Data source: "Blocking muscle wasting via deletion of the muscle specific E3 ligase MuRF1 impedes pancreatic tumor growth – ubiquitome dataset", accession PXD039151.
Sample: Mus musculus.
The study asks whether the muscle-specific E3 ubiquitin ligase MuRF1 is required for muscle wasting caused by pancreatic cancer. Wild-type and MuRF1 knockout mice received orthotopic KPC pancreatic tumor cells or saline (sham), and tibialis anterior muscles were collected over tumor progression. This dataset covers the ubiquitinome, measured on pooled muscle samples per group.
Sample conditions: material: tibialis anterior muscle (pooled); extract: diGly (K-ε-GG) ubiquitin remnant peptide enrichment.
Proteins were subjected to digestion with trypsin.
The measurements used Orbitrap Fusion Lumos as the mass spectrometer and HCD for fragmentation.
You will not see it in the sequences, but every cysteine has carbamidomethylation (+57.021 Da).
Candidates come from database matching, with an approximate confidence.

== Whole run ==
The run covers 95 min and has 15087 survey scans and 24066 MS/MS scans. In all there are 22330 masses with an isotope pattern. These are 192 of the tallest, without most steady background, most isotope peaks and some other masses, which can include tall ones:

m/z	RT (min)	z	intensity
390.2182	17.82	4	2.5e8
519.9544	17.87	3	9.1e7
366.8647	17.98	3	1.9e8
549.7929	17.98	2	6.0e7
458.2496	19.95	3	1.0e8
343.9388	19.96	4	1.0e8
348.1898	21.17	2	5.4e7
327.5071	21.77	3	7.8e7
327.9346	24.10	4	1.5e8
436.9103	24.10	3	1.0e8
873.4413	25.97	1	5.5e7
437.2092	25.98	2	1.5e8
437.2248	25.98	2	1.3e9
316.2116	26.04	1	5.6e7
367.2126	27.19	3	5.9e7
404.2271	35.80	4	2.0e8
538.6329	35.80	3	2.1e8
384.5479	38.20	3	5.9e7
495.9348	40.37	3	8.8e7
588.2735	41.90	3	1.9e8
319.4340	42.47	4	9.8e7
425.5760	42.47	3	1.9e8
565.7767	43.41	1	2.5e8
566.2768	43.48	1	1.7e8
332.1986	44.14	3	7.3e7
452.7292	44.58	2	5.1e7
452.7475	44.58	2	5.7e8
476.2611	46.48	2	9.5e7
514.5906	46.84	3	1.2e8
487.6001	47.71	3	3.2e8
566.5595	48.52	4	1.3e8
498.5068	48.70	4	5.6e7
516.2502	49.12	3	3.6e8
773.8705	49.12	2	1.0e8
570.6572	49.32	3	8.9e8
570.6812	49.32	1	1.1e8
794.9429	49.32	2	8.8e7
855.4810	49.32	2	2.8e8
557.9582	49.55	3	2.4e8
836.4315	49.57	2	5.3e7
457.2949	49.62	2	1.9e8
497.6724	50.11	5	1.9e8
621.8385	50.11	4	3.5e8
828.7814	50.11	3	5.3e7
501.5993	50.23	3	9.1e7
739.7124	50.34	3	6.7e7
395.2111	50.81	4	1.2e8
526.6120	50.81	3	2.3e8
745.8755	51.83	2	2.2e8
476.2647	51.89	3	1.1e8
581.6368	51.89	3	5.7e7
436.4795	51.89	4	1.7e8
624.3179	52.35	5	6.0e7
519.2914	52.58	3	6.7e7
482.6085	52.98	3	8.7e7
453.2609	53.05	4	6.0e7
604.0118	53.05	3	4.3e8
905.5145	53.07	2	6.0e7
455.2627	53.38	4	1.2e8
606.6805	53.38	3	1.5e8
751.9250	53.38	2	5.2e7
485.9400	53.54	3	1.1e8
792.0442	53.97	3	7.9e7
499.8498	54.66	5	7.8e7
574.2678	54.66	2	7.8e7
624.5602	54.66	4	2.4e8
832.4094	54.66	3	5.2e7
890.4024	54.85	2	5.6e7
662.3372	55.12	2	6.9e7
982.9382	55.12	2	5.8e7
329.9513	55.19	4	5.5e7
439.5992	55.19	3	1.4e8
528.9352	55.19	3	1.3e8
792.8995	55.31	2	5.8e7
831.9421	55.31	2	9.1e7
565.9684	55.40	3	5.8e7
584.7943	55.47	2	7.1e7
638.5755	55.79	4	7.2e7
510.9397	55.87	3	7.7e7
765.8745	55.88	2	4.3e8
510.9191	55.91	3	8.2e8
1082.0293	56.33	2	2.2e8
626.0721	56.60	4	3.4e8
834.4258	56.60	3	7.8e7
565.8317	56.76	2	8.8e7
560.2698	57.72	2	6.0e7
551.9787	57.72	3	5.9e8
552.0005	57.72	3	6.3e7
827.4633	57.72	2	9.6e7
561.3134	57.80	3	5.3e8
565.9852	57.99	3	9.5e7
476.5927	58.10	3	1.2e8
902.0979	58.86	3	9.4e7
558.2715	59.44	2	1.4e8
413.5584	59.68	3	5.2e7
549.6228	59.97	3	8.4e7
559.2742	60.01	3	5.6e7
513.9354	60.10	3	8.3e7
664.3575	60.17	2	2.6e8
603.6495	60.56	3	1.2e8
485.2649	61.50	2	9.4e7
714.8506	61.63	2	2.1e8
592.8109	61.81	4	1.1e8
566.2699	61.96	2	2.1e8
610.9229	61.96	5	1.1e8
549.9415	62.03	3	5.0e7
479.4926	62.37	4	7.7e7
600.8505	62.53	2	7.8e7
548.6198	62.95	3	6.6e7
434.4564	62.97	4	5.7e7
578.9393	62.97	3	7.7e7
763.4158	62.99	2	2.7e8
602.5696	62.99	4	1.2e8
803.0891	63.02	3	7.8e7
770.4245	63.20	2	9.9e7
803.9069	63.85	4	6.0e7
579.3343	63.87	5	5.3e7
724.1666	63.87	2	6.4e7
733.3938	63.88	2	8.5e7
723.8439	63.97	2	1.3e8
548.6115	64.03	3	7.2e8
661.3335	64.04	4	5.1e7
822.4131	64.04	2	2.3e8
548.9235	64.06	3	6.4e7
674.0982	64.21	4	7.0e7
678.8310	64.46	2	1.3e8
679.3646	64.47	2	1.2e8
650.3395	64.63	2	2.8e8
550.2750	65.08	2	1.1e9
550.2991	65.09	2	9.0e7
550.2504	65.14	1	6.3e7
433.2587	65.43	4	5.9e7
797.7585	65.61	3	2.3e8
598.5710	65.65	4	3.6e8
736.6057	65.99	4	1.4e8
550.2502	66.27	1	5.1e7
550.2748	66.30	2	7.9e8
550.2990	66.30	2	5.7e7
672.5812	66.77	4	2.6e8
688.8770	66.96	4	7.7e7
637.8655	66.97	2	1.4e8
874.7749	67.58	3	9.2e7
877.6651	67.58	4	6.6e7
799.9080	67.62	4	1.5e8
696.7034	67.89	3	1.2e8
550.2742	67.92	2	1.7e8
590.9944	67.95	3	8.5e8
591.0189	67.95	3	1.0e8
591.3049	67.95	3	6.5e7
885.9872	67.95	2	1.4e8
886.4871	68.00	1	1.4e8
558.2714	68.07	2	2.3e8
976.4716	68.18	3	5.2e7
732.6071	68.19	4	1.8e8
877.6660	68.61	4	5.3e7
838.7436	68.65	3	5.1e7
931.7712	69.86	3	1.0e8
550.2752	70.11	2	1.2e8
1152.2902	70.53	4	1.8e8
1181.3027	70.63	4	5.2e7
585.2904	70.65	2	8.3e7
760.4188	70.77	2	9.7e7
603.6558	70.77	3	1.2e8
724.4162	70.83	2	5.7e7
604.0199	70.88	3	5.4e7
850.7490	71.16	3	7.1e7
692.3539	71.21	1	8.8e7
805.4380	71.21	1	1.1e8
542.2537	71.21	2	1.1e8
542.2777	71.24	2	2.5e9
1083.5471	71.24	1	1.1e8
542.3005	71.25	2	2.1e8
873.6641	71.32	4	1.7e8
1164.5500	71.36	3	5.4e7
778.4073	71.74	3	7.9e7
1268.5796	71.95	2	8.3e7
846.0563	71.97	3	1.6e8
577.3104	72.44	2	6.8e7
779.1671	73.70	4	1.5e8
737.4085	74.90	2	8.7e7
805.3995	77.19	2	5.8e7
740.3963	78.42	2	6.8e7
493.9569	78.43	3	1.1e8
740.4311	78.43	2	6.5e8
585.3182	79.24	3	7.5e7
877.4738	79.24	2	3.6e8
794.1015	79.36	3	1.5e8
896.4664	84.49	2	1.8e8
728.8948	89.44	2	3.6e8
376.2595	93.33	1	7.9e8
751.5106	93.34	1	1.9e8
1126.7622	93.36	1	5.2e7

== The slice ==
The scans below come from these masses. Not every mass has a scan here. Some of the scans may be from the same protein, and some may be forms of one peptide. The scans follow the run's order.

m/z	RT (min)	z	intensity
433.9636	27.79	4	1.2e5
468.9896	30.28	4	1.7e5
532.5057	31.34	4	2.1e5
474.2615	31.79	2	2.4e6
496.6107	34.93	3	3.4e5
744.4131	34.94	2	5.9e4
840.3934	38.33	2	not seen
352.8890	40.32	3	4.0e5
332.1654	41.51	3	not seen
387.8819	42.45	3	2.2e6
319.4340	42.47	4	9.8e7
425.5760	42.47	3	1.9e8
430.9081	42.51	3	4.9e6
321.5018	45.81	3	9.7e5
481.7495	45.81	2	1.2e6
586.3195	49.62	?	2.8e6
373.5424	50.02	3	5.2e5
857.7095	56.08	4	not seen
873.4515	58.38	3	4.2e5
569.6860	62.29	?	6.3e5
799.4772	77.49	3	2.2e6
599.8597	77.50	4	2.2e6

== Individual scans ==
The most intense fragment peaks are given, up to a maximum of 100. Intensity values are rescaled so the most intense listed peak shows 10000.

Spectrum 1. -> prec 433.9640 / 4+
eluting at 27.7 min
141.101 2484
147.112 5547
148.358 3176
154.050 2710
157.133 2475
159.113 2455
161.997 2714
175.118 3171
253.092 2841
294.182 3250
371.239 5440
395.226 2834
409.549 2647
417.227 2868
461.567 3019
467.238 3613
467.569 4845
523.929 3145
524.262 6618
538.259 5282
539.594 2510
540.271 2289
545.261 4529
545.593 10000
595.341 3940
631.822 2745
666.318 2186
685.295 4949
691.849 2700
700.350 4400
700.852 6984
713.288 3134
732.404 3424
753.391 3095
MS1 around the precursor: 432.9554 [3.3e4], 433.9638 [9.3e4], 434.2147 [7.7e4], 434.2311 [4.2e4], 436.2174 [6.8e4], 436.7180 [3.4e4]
Possible peptides:
1. VSM[+15.9949]HDEGKTHSITFK [0.99]
Protein: Titin (Ttn, A2ASS6)
Fragment annotation:
  147.112 y1
  159.113 a2
  294.182 y2
  395.226 y3
  417.227 y7²⁺
  467.238 y12³⁺
  467.569 y12³⁺+i
  545.261 y14³⁺
  595.341 y5
  631.822 y11²⁺
  691.849 y12-NH3²⁺
  700.350 y12²⁺
  700.852 y12²⁺+i
  732.404 y6

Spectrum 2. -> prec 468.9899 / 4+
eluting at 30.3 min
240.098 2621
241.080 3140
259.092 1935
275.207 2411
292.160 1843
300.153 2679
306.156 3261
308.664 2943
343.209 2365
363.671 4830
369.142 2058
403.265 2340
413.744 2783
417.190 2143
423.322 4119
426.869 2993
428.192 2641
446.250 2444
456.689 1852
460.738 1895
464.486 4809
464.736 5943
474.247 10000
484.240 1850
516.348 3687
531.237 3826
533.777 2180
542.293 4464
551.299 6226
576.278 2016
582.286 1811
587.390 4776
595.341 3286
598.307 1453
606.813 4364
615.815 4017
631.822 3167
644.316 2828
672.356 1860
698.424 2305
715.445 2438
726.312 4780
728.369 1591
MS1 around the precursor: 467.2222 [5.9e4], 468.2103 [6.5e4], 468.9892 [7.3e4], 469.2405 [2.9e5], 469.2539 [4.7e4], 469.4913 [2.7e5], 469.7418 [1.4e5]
Possible peptides:
1. RVSMHDEGKTHSITFK [0.90]
Protein: Titin (Ttn, A2ASS6)
Fragment annotation:
  306.156 b5²⁺
  343.209 b3
  363.671 b6²⁺
  426.869 b11³⁺
  428.192 b7²⁺
  446.250 a4
  464.486 precursor-H2O⁴⁺
  464.736 precursor-NH3⁴⁺
  474.247 b4
  576.278 b15³⁺
  595.341 y5
  631.822 y11²⁺

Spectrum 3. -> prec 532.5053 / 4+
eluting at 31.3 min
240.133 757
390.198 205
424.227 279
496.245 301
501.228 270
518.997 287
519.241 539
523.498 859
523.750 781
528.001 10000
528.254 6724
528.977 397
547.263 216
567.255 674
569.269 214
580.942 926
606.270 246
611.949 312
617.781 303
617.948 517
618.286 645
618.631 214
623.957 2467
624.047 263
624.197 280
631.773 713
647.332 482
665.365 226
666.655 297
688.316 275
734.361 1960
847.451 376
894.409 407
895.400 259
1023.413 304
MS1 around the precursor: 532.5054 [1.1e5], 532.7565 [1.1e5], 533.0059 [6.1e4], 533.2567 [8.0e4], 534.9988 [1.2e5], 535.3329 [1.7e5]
Possible peptides:
1. EKETARFECEISKENEK [0.99]
Protein: Titin (Ttn, A2ASS6)
Fragment annotation:
  240.133 b2-H2O
  390.198 y3
  424.227 y7²⁺
  496.245 b8²⁺
  501.228 y4-H2O
  519.241 y4
  528.001 precursor-H2O⁴⁺
  528.254 precursor-NH3⁴⁺
  547.263 y13³⁺
  567.255 b9-H2O²⁺
  580.942 y14³⁺
  617.948 b15³⁺
  618.286 b15³⁺+i
  623.957 y15³⁺
  631.773 b10-H2O²⁺
  647.332 y5
  666.655 y16³⁺
  688.316 b11-H2O²⁺
  734.361 y6
  847.451 y7

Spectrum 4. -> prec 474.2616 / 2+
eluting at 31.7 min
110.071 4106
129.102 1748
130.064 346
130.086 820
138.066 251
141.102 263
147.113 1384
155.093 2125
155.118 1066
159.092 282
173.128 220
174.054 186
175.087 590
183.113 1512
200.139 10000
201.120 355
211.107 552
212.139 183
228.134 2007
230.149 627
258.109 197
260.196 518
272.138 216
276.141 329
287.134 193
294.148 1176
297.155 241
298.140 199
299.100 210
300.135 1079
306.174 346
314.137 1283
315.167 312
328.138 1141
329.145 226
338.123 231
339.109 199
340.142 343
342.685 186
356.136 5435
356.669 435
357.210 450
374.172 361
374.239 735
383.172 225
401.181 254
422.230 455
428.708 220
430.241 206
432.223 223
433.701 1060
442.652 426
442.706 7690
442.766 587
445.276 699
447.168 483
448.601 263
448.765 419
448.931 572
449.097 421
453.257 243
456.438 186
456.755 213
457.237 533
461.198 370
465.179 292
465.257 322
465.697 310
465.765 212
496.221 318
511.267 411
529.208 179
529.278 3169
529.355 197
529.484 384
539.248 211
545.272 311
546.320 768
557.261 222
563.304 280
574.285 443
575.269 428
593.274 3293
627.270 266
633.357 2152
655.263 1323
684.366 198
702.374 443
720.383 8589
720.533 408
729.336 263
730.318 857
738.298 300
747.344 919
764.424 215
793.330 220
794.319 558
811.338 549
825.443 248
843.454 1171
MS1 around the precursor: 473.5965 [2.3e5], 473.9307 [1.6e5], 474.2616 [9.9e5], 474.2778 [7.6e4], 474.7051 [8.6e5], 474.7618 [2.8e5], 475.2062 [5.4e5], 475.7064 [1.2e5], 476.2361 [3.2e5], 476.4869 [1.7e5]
Possible peptides:
1. NLSSTANLK [0.99]
Protein: Titin (Ttn, A2ASS6)
Fragment annotation:
  129.102 y1-H2O
  130.086 y1-NH3
  147.113 y1
  200.139 a2
  211.107 b2-NH3
  228.134 b2
  260.196 y2
  287.134 internal TAN
  297.155 b3-H2O
  298.140 b3-NH3
  315.167 b3
  357.210 y3-NH3
  374.239 y3
  445.276 y4
  465.257 precursor-H2O²⁺
  546.320 y5
  557.261 b6-NH3
  574.285 b6
  633.357 y6
  702.374 y7-H2O
  720.383 y7

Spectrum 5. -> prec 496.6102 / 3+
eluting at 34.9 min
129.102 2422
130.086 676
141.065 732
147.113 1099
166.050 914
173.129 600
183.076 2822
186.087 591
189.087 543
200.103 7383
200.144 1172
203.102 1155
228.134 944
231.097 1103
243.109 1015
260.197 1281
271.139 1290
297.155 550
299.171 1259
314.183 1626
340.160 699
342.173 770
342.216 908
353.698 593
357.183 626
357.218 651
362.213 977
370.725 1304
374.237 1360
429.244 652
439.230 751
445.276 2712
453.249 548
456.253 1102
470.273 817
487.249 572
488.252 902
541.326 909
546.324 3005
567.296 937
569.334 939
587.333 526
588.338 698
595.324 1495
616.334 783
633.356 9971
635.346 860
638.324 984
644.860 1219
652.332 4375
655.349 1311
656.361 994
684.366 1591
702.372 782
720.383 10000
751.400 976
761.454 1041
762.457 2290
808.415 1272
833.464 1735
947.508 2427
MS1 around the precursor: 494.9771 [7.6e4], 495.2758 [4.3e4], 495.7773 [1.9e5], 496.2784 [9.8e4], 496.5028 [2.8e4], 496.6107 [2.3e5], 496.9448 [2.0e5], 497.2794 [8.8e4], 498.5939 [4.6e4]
Relative to scan 4, the neutral mass is about 540.30 Da heavier. Recurring here: scan 4's y1, y2, y3, y4, y5, y6 and y7.
Possible peptides:
1. AQVK[+114.0429]NLSSTANLK [0.99]
Protein: Titin (Ttn, A2ASS6)
Fragment annotation:
  129.102 y1-H2O
  130.086 y1-NH3
  147.113 y1
  183.076 b2-NH3
  186.087 internal AN
  189.087 internal ST
  200.103 b2
  228.134 internal QV
  260.197 y2
  299.171 b3
  357.218 y3-NH3
  374.237 y3
  445.276 y4
  456.253 internal VK[+114.0429]N
  470.273 internal QVK[+114.0429]
  546.324 y5
  569.334 internal VK[+114.0429]NL
  595.324 y10²⁺
  616.334 y6-NH3
  633.356 y6
  638.324 b5-NH3
  644.860 y11²⁺
  655.349 b5
  702.372 y7-H2O
  720.383 y7
  751.400 b6-NH3
  833.464 y8
  947.508 y9

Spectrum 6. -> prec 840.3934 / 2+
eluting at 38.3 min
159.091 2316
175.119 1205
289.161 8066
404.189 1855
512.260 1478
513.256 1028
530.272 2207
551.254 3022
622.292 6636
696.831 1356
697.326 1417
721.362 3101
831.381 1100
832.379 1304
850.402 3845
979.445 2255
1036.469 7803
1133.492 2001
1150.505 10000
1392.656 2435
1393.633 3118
Possible peptides:
1. WTK[+114.0429]NGEEVAFDNR [0.99]
Protein: Titin (Ttn, A2ASS6)
Fragment annotation:
  159.091 immonium W
  175.119 y1
  289.161 y2
  404.189 y3
  512.260 b3-H2O
  530.272 b3
  551.254 y4
  622.292 y5
  696.831 y11²⁺
  697.326 y11²⁺+i
  721.362 y6
  831.381 precursor-H2O²⁺
  850.402 y7
  979.445 y8
  1036.469 y9
  1133.492 y10-NH3
  1150.505 y10
  1392.656 y11

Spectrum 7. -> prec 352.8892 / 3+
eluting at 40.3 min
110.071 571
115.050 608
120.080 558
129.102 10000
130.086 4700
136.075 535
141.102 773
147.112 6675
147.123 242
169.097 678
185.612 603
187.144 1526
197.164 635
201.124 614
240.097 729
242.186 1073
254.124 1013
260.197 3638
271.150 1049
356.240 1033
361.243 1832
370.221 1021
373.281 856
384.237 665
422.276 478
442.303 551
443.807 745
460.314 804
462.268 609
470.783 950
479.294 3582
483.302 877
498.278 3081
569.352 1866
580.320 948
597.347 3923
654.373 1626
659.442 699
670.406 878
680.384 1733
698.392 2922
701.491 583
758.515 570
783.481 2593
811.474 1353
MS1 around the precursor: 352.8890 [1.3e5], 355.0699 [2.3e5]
Possible peptides:
1. VNRLNVTLK [0.99]
Protein: Titin (Ttn, A2ASS6)
Fragment annotation:
  129.102 y1-H2O
  130.086 y1-NH3
  147.112 y1
  185.612 b3²⁺
  201.124 internal VT
  242.186 y2-H2O
  260.197 y2
  271.150 internal NR
  361.243 y3
  370.221 b3
  384.237 internal NRL
  422.276 y7²⁺
  442.303 y4-H2O
  460.314 y4
  470.783 y8-NH3²⁺
  479.294 y8²⁺
  483.302 b4
  498.278 internal NRLN
  569.352 a5
  580.320 b5-NH3
  597.347 b5
  670.406 y6-NH3

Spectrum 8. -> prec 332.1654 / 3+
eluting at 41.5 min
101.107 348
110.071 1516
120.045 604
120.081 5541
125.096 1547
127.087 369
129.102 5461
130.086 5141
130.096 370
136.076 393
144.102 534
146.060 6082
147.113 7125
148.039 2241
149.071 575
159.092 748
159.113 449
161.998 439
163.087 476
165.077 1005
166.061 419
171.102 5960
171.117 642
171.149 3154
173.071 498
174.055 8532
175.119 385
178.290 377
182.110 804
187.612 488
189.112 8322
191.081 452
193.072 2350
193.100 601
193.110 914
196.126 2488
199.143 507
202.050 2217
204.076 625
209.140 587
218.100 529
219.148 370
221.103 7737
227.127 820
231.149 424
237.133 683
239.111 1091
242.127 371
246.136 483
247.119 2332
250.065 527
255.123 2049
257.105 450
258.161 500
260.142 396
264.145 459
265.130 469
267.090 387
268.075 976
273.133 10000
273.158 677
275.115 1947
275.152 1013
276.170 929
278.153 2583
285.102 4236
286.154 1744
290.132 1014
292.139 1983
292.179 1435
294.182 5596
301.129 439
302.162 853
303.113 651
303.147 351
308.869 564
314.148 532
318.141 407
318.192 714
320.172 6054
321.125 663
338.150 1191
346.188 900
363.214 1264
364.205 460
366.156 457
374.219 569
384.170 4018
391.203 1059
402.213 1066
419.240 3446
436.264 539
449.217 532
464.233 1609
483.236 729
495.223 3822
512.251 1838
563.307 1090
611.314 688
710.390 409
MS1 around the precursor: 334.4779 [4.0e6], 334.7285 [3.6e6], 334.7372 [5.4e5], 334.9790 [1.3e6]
Possible peptides:
1. M[+15.9949]HVVW[+31.9898]FK [0.85]
Protein: Titin (Ttn, A2ASS6)
Fragment annotation:
  101.107 immonium K
  110.071 immonium H
  120.081 immonium F
  129.102 y1-H2O
  130.086 y1-NH3
  147.113 y1
  159.092 immonium W
  221.103 b2-CH4SO
  242.127 b4²⁺
  257.105 a2
  267.090 b2-H2O
  276.170 y2-H2O
  285.102 b2
  294.182 y2
  320.172 b3-CH4SO
  366.156 b3-H2O
  384.170 b3
  419.240 b4-CH4SO
  483.236 b4
  495.223 y3-NH3
  512.251 y3
  611.314 y4
  710.390 y5

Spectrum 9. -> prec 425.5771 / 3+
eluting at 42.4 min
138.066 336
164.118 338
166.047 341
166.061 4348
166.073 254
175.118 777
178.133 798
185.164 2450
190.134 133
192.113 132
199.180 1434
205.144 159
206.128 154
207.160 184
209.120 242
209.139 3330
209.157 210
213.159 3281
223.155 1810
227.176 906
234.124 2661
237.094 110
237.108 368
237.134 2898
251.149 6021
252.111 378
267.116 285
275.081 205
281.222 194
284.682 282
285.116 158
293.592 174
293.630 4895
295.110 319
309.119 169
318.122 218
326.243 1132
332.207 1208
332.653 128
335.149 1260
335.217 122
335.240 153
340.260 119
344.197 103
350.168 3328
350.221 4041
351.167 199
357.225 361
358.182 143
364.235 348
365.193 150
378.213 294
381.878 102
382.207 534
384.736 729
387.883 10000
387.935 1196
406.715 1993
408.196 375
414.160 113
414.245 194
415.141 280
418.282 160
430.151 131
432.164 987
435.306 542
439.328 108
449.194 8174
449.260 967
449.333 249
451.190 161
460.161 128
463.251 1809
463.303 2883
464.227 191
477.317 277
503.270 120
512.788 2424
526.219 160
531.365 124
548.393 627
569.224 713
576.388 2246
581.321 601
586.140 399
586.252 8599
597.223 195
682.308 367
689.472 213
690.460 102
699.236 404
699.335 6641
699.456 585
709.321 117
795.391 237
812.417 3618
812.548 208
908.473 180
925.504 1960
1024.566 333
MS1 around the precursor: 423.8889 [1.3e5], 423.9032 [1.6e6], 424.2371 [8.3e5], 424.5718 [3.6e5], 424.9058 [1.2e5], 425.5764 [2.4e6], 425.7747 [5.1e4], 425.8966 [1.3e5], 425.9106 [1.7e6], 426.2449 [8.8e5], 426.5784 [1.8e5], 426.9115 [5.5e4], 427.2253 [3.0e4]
Possible peptides:
1. IHVLILHNCR [0.99]
Protein: Titin (Ttn, A2ASS6)
Fragment annotation:
  175.118 y1
  185.164 internal VL-CO
  199.180 internal LI-CO
  209.139 internal HV-CO
  213.159 internal VL
  223.155 a2
  227.176 internal LI
  237.134 internal HV
  251.149 b2
  252.111 internal HN
  275.081 internal NC
  285.116 y4-NH3²⁺
  293.630 y4²⁺
  318.122 y2-NH3
  326.243 internal VLI
  332.207 b3-H2O
  335.149 y2
  340.260 internal LIL
  350.168 y5²⁺
  350.221 b3
  364.235 internal ILH
  365.193 internal LHN
  387.883 y9³⁺
  406.715 y6²⁺
  432.164 y3-NH3
  435.306 a4
  439.328 internal VLIL
  449.194 y3
  463.251 y7²⁺
  463.303 b4
  477.317 internal LILH
  512.788 y8²⁺
  548.393 a5
  569.224 y4-NH3
  576.388 b5
  581.321 y9²⁺
  586.252 y4
  682.308 y5-NH3
  689.472 b6
  699.335 y5
  795.391 y6-NH3
  812.417 y6
  908.473 y7-NH3
  925.504 y7
  1024.566 y8

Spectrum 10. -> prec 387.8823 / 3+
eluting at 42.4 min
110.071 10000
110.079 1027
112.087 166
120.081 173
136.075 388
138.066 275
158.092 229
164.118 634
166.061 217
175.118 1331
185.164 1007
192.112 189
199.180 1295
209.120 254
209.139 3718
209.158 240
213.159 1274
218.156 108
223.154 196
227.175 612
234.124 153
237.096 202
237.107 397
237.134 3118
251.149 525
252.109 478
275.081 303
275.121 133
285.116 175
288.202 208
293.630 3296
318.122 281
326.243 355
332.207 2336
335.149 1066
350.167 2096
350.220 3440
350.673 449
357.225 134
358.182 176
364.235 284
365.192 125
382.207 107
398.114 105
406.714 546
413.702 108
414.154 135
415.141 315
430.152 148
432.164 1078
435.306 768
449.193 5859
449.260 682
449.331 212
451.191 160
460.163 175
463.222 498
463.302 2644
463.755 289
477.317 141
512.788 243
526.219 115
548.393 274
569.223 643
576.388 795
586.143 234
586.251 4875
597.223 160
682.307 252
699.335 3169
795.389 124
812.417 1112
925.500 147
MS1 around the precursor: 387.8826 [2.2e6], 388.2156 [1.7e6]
Against scan 9, the neutral mass is about 113.08 Da lighter. The two peak together, so the shorter may have broken off the longer in the ion source. The peaks in common include that scan's y4, y4²⁺, y5, y5²⁺, y6, y6²⁺, y7 and y8²⁺. Moved by the same mass: scan 9's b3 to 237.134 (b2 here), b4 to 350.220 (b3 here), b5 to 463.302 (b4 here), b6 to 576.388 (b5 here).
Possible peptides:
1. HVLILHNCR [0.99]
Protein: Titin (Ttn, A2ASS6)
Fragment annotation:
  110.071 immonium H
  112.087 immonium R-NH3
  158.092 y1-NH3
  175.118 y1
  185.164 internal VL-CO
  199.180 internal LI-CO
  209.139 a2
  213.159 internal VL
  223.154 internal LH-CO
  227.175 internal LI
  237.134 b2
  251.149 internal LH
  252.109 internal HN
  275.081 internal NC
  285.116 y4-NH3²⁺
  293.630 y4²⁺
  318.122 y2-NH3
  326.243 internal VLI
  332.207 b3-H2O
  335.149 y2
  350.167 y5²⁺
  350.220 b3
  357.225 b6²⁺
  364.235 internal ILH
  365.192 internal LHN
  382.207 precursor-NH3³⁺
  406.714 y6²⁺
  432.164 y3-NH3
  435.306 a4
  449.193 y3
  463.302 b4
  477.317 internal LILH
  512.788 y8²⁺
  548.393 a5
  569.223 y4-NH3
  576.388 b5
  586.251 y4
  682.307 y5-NH3
  699.335 y5
  795.389 y6-NH3
  812.417 y6
  925.500 y7

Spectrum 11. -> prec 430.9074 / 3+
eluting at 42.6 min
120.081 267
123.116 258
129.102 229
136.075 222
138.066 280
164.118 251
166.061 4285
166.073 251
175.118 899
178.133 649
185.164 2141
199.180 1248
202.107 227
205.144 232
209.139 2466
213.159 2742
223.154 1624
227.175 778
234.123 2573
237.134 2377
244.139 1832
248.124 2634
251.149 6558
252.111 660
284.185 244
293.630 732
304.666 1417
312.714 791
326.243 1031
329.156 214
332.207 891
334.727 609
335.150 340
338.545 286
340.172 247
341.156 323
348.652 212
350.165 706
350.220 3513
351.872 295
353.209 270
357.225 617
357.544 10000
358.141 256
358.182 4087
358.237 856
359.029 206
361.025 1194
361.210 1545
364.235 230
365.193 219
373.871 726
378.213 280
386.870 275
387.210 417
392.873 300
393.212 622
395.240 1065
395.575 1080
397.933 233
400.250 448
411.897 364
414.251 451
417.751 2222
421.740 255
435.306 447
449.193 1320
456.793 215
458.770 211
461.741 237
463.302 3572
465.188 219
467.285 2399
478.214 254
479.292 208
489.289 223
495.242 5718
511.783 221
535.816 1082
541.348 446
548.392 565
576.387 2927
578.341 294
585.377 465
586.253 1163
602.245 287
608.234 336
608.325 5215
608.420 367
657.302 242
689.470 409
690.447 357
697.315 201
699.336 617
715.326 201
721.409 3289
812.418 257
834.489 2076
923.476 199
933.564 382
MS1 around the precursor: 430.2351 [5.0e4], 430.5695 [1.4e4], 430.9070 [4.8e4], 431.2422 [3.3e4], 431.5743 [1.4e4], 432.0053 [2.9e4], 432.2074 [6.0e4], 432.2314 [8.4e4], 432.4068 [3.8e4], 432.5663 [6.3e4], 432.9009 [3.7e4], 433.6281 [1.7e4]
Against scan 9, this peptide measures about 15.99 Da heavier. The peaks in common include scan 9's b2, b3, b4, b5, b6, y1, y2 and y3. Moved by the same mass, divided by the ion's charge: that scan's y4 to 602.245, y5 to 715.326, y9³⁺ to 393.212.
Possible peptides:
1. IHVLILH[+15.9949]NCR [0.70]
Protein: Titin (Ttn, A2ASS6), if the peptide is right
Fragment annotation:
  175.118 y1
  223.154 a2
  251.149 b2
  326.243 internal VLI
  332.207 b3-H2O
  335.150 y2
  350.220 b3
  393.212 y9³⁺
  435.306 a4
  449.193 y3
  463.302 b4
  548.392 a5
  576.387 b5
  602.245 y4
  689.470 b6
  715.326 y5

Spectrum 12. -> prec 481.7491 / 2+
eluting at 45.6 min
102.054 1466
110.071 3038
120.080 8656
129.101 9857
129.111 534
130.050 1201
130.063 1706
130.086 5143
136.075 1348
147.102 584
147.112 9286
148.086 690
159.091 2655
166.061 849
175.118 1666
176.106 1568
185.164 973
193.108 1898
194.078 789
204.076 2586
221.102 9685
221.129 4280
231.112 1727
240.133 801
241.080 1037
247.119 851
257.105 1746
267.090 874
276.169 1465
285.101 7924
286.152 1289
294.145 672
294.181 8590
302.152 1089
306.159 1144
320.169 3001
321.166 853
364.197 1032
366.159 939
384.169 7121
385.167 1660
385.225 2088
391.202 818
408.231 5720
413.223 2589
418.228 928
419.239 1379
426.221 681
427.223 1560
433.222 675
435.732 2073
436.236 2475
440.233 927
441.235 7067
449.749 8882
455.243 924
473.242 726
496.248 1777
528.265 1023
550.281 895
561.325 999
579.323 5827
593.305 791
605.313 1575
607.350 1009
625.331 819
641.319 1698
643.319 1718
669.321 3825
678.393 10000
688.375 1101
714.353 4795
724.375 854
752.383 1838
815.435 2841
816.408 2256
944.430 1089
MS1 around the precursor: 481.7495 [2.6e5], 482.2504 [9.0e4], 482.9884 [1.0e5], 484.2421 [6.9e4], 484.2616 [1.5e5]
Relative to scan 8, the neutral mass is about 31.99 Da lighter. Shared peaks include that scan's b2, b3, y1 and y2. Shifted by that mass: scan 8's y4 to 579.323, y5 to 678.393.
Possible peptides:
1. M[+15.9949]HVVWFK [0.99]
Protein: Titin (Ttn, A2ASS6)
Fragment annotation:
  110.071 immonium H
  120.080 immonium F
  129.101 y1-H2O
  130.086 y1-NH3
  147.112 y1
  159.091 immonium W
  221.102 b2-CH4SO
  257.105 a2
  267.090 b2-H2O
  276.169 y2-H2O
  285.101 b2
  286.152 internal VW
  294.181 y2
  320.169 b3-CH4SO
  366.159 b3-H2O
  384.169 b3
  385.225 internal VVW
  408.231 y6²⁺
  419.239 b4-CH4SO
  433.222 internal VWF
  449.749 precursor-CH4SO²⁺
  473.242 precursor-NH3²⁺
  579.323 y4
  641.319 a5
  669.321 b5
  678.393 y5
  752.383 b6-CH4SO

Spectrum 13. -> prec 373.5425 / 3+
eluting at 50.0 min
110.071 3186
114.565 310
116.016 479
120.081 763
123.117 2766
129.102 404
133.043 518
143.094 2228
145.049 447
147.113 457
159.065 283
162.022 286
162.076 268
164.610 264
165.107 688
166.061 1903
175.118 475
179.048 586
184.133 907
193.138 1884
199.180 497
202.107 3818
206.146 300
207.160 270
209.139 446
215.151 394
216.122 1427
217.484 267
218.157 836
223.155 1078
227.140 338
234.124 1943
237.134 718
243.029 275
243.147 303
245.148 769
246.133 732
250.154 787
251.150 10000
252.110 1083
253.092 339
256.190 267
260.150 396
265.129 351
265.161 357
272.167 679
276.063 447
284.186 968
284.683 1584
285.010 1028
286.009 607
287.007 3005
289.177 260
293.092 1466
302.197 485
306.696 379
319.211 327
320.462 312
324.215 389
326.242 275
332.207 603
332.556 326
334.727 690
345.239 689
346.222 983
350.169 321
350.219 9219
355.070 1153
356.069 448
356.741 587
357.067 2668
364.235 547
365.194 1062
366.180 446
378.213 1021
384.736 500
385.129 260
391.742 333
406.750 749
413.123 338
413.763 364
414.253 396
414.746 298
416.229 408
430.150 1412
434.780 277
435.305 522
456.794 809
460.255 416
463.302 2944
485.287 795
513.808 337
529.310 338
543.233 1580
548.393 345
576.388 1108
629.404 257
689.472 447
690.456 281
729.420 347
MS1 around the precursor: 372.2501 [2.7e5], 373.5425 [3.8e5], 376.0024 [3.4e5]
Compared with scan 9, the neutral mass is about 156.10 Da lighter. Shared peaks include that scan's b2, b3, b4, b5 and b6. Moved by the same mass: scan 9's y2 to 179.048 (y1 here), y3 to 293.092 (y2 here), y4 to 430.150 (y3 here), y5 to 543.233 (y4 here).
Possible peptides:
1. IHVLILHNC [0.99]
Protein: Titin (Ttn, A2ASS6)
Fragment annotation:
  110.071 immonium H
  133.043 immonium C(cam)
  179.048 y1
  223.155 a2
  251.150 b2
  276.063 y2-NH3
  293.092 y2
  326.242 internal VLI
  332.207 b3-H2O
  345.239 b6²⁺
  350.219 b3
  364.235 internal ILH
  365.194 internal LHN
  413.123 y3-NH3
  413.763 b7²⁺
  430.150 y3
  435.305 a4
  463.302 b4
  543.233 y4
  548.393 a5
  576.388 b5
  689.472 b6

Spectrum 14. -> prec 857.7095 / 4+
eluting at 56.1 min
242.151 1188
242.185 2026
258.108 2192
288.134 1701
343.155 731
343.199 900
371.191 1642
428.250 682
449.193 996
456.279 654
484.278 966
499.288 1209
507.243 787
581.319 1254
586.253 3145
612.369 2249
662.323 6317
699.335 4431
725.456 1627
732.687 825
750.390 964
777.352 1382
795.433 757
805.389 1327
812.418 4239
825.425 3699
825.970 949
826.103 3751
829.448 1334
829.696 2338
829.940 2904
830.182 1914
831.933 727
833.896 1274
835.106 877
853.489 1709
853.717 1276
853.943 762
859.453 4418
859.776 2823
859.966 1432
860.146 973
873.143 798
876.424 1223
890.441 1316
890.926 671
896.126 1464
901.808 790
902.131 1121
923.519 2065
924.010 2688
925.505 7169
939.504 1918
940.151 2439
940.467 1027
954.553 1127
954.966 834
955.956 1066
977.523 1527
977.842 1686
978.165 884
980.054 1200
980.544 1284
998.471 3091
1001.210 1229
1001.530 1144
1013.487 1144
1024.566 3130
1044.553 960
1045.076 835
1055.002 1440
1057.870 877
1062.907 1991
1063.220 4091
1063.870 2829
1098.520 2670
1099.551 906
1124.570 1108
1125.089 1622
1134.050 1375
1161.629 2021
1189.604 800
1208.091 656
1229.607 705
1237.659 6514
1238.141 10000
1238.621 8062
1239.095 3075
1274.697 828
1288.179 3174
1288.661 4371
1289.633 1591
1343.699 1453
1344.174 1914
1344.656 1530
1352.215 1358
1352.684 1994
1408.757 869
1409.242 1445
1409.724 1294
Compared with scan 9, the neutral mass is about 2153.10 Da heavier. Recurring here: scan 9's y3, y4, y5, y6, y7, y8 and y9²⁺.
Possible peptides:
1. LKGEALLQTPECEIKEEGKIHVLILHNCR [0.99]
Protein: Titin (Ttn, A2ASS6)
Fragment annotation:
  242.185 b2
  258.108 internal GEA
  343.199 internal LQT
  371.191 internal GEAL
  428.250 b4
  449.193 y3
  456.279 internal LLQT
  499.288 b5
  581.319 y9²⁺
  586.253 y4
  612.369 b6
  662.323 b12-NH3²⁺
  699.335 y5
  725.456 b7
  812.418 y6
  825.425 y20³⁺
  835.106 b22³⁺
  859.453 y14²⁺
  901.808 y22³⁺
  923.519 y15²⁺
  925.505 y7
  939.504 y23³⁺
  954.553 b9
  980.054 y16²⁺
  1024.566 y8
  1044.553 y17²⁺
  1124.570 y18²⁺
  1125.089 b20-H2O²⁺
  1161.629 y9
  1237.659 y20²⁺
  1274.697 y10
  1288.179 y21²⁺
  1343.699 y22-NH3²⁺
  1352.215 y22²⁺
  1408.757 y23²⁺

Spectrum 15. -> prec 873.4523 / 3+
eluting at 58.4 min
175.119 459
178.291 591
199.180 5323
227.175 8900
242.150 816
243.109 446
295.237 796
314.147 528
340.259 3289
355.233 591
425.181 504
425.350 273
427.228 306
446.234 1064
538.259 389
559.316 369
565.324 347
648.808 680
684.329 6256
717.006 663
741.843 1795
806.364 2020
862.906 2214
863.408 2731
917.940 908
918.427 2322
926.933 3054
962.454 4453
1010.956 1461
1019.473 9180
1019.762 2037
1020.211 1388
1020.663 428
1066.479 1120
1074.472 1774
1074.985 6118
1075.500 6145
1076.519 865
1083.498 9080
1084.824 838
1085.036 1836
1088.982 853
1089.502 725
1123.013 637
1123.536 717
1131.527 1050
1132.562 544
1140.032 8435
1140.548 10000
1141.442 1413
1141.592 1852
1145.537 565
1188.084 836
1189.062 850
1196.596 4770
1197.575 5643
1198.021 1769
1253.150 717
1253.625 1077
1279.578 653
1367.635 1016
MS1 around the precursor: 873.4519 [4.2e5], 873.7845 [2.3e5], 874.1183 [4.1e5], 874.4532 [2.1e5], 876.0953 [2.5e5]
Possible peptides:
1. ILIIQNAQLEDAGSYNCRLPSSR [0.99]
Protein: Titin (Ttn, A2ASS6)
Fragment annotation:
  175.119 y1
  199.180 a2
  227.175 b2
  242.150 internal IQ
  243.109 internal QN
  314.147 internal QNA
  340.259 b3
  355.233 internal IIQ
  427.228 internal IQNA
  446.234 y4
  559.316 y5
  648.808 y11²⁺
  684.329 y12²⁺
  741.843 y13²⁺
  806.364 y14²⁺
  862.906 y15²⁺
  863.408 y15²⁺+i
  917.940 y16-H2O²⁺
  918.427 y16-NH3²⁺
  926.933 y16²⁺
  962.454 y17²⁺
  1010.956 y18-NH3²⁺
  1019.473 y18²⁺
  1074.985 y19-NH3²⁺
  1083.498 y19²⁺
  1131.527 y20-NH3²⁺
  1140.032 y20²⁺
  1188.084 y21-NH3²⁺
  1196.596 y21²⁺
  1279.578 y11-NH3
  1367.635 y12

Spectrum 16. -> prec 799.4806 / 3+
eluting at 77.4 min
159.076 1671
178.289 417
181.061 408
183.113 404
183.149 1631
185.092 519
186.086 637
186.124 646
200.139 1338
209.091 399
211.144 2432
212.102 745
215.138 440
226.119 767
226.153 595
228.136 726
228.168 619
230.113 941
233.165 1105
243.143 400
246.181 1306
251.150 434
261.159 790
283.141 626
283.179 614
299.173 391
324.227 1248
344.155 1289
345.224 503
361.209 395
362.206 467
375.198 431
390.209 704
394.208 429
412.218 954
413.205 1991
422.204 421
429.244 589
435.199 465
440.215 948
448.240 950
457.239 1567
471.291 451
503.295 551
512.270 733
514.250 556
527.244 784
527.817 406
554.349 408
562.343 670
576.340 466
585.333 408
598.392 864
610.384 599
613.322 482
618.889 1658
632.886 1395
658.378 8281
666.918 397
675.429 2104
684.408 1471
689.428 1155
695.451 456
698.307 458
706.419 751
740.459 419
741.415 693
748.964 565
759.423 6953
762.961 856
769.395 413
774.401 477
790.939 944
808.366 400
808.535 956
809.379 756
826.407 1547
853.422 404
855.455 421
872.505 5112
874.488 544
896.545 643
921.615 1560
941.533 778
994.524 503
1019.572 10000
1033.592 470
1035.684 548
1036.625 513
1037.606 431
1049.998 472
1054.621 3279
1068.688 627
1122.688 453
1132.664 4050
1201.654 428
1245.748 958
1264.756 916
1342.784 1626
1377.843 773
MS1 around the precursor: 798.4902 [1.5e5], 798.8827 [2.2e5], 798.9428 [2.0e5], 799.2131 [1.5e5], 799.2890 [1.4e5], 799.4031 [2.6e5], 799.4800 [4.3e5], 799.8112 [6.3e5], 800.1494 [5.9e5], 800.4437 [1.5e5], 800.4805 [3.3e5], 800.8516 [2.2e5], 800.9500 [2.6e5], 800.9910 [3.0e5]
Possible peptides:
1. SAANLKVKELPLIFITPLSDVK [0.99]
Protein: Titin (Ttn, A2ASS6)
Fragment annotation:
  159.076 b2
  183.149 internal LP-CO
  186.086 internal AN
  200.139 internal NL-CO
  211.144 internal LP
  212.102 b3-H2O
  215.138 internal IT
  228.136 internal NL
  228.168 y2-H2O
  230.113 b3
  233.165 internal IF-CO
  246.181 y2
  261.159 internal IF
  299.173 internal ANL
  324.227 internal LPL
  344.155 b4
  361.209 y3
  362.206 internal FIT
  413.205 internal PLSD
  429.244 a5
  440.215 b5-NH3
  448.240 y4
  457.239 b5
  512.270 internal PLSDV
  527.817 b10²⁺
  576.340 b11²⁺
  585.333 b6
  632.886 b12²⁺
  658.378 y6
  684.408 b7
  689.428 b13²⁺
  741.415 y7-H2O
  759.423 y7
  762.961 b14²⁺
  872.505 y8
  941.533 b9
  1019.572 y9
  1036.625 b10-H2O
  1037.606 b10-NH3
  1054.621 b10
  1132.664 y10
  1245.748 y11
  1264.756 b12
  1342.784 y12
  1377.843 b13

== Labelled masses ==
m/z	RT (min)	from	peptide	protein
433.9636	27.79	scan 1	VSM[+15.9949]HDEGKTHSITFK	Ttn
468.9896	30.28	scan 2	RVSMHDEGKTHSITFK	Ttn
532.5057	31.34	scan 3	EKETARFECEISKENEK	Ttn
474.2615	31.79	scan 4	NLSSTANLK	Ttn
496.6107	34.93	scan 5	AQVK[+114.0429]NLSSTANLK	Ttn
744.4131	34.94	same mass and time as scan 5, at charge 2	AQVK[+114.0429]NLSSTANLK	Ttn
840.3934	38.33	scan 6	WTK[+114.0429]NGEEVAFDNR	Ttn
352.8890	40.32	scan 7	VNRLNVTLK	Ttn
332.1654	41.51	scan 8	M[+15.9949]HVVW[+31.9898]FK	Ttn
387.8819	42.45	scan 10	HVLILHNCR	Ttn
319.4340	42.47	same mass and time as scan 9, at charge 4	IHVLILHNCR	Ttn
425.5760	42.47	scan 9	IHVLILHNCR	Ttn
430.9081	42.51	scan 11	IHVLILH[+15.9949]NCR (uncertain)	Ttn, if the peptide is right
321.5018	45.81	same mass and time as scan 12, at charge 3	M[+15.9949]HVVWFK	Ttn
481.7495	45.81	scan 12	M[+15.9949]HVVWFK	Ttn
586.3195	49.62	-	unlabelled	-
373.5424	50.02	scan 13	IHVLILHNC	Ttn
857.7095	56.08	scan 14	LKGEALLQTPECEIKEEGKIHVLILHNCR	Ttn
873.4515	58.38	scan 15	ILIIQNAQLEDAGSYNCRLPSSR	Ttn
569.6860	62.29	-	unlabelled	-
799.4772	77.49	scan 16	SAANLKVKELPLIFITPLSDVK	Ttn
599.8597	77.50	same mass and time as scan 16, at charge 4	SAANLKVKELPLIFITPLSDVK	Ttn

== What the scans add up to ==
- Scans 1, 2, 3, 4, 5, 6, 7, 8, 9, 10, 12, 13, 14, 15 and 16: 14 peptides of Titin (Ttn, A2ASS6). These scans cover residues 13391-13397, 13434-13446, 13618-13639, 13762-13777, 13930-13958, 14176-14192, 14307-14329 and 14546-14567 of its 35213 residues. Scan 11 may belong here too.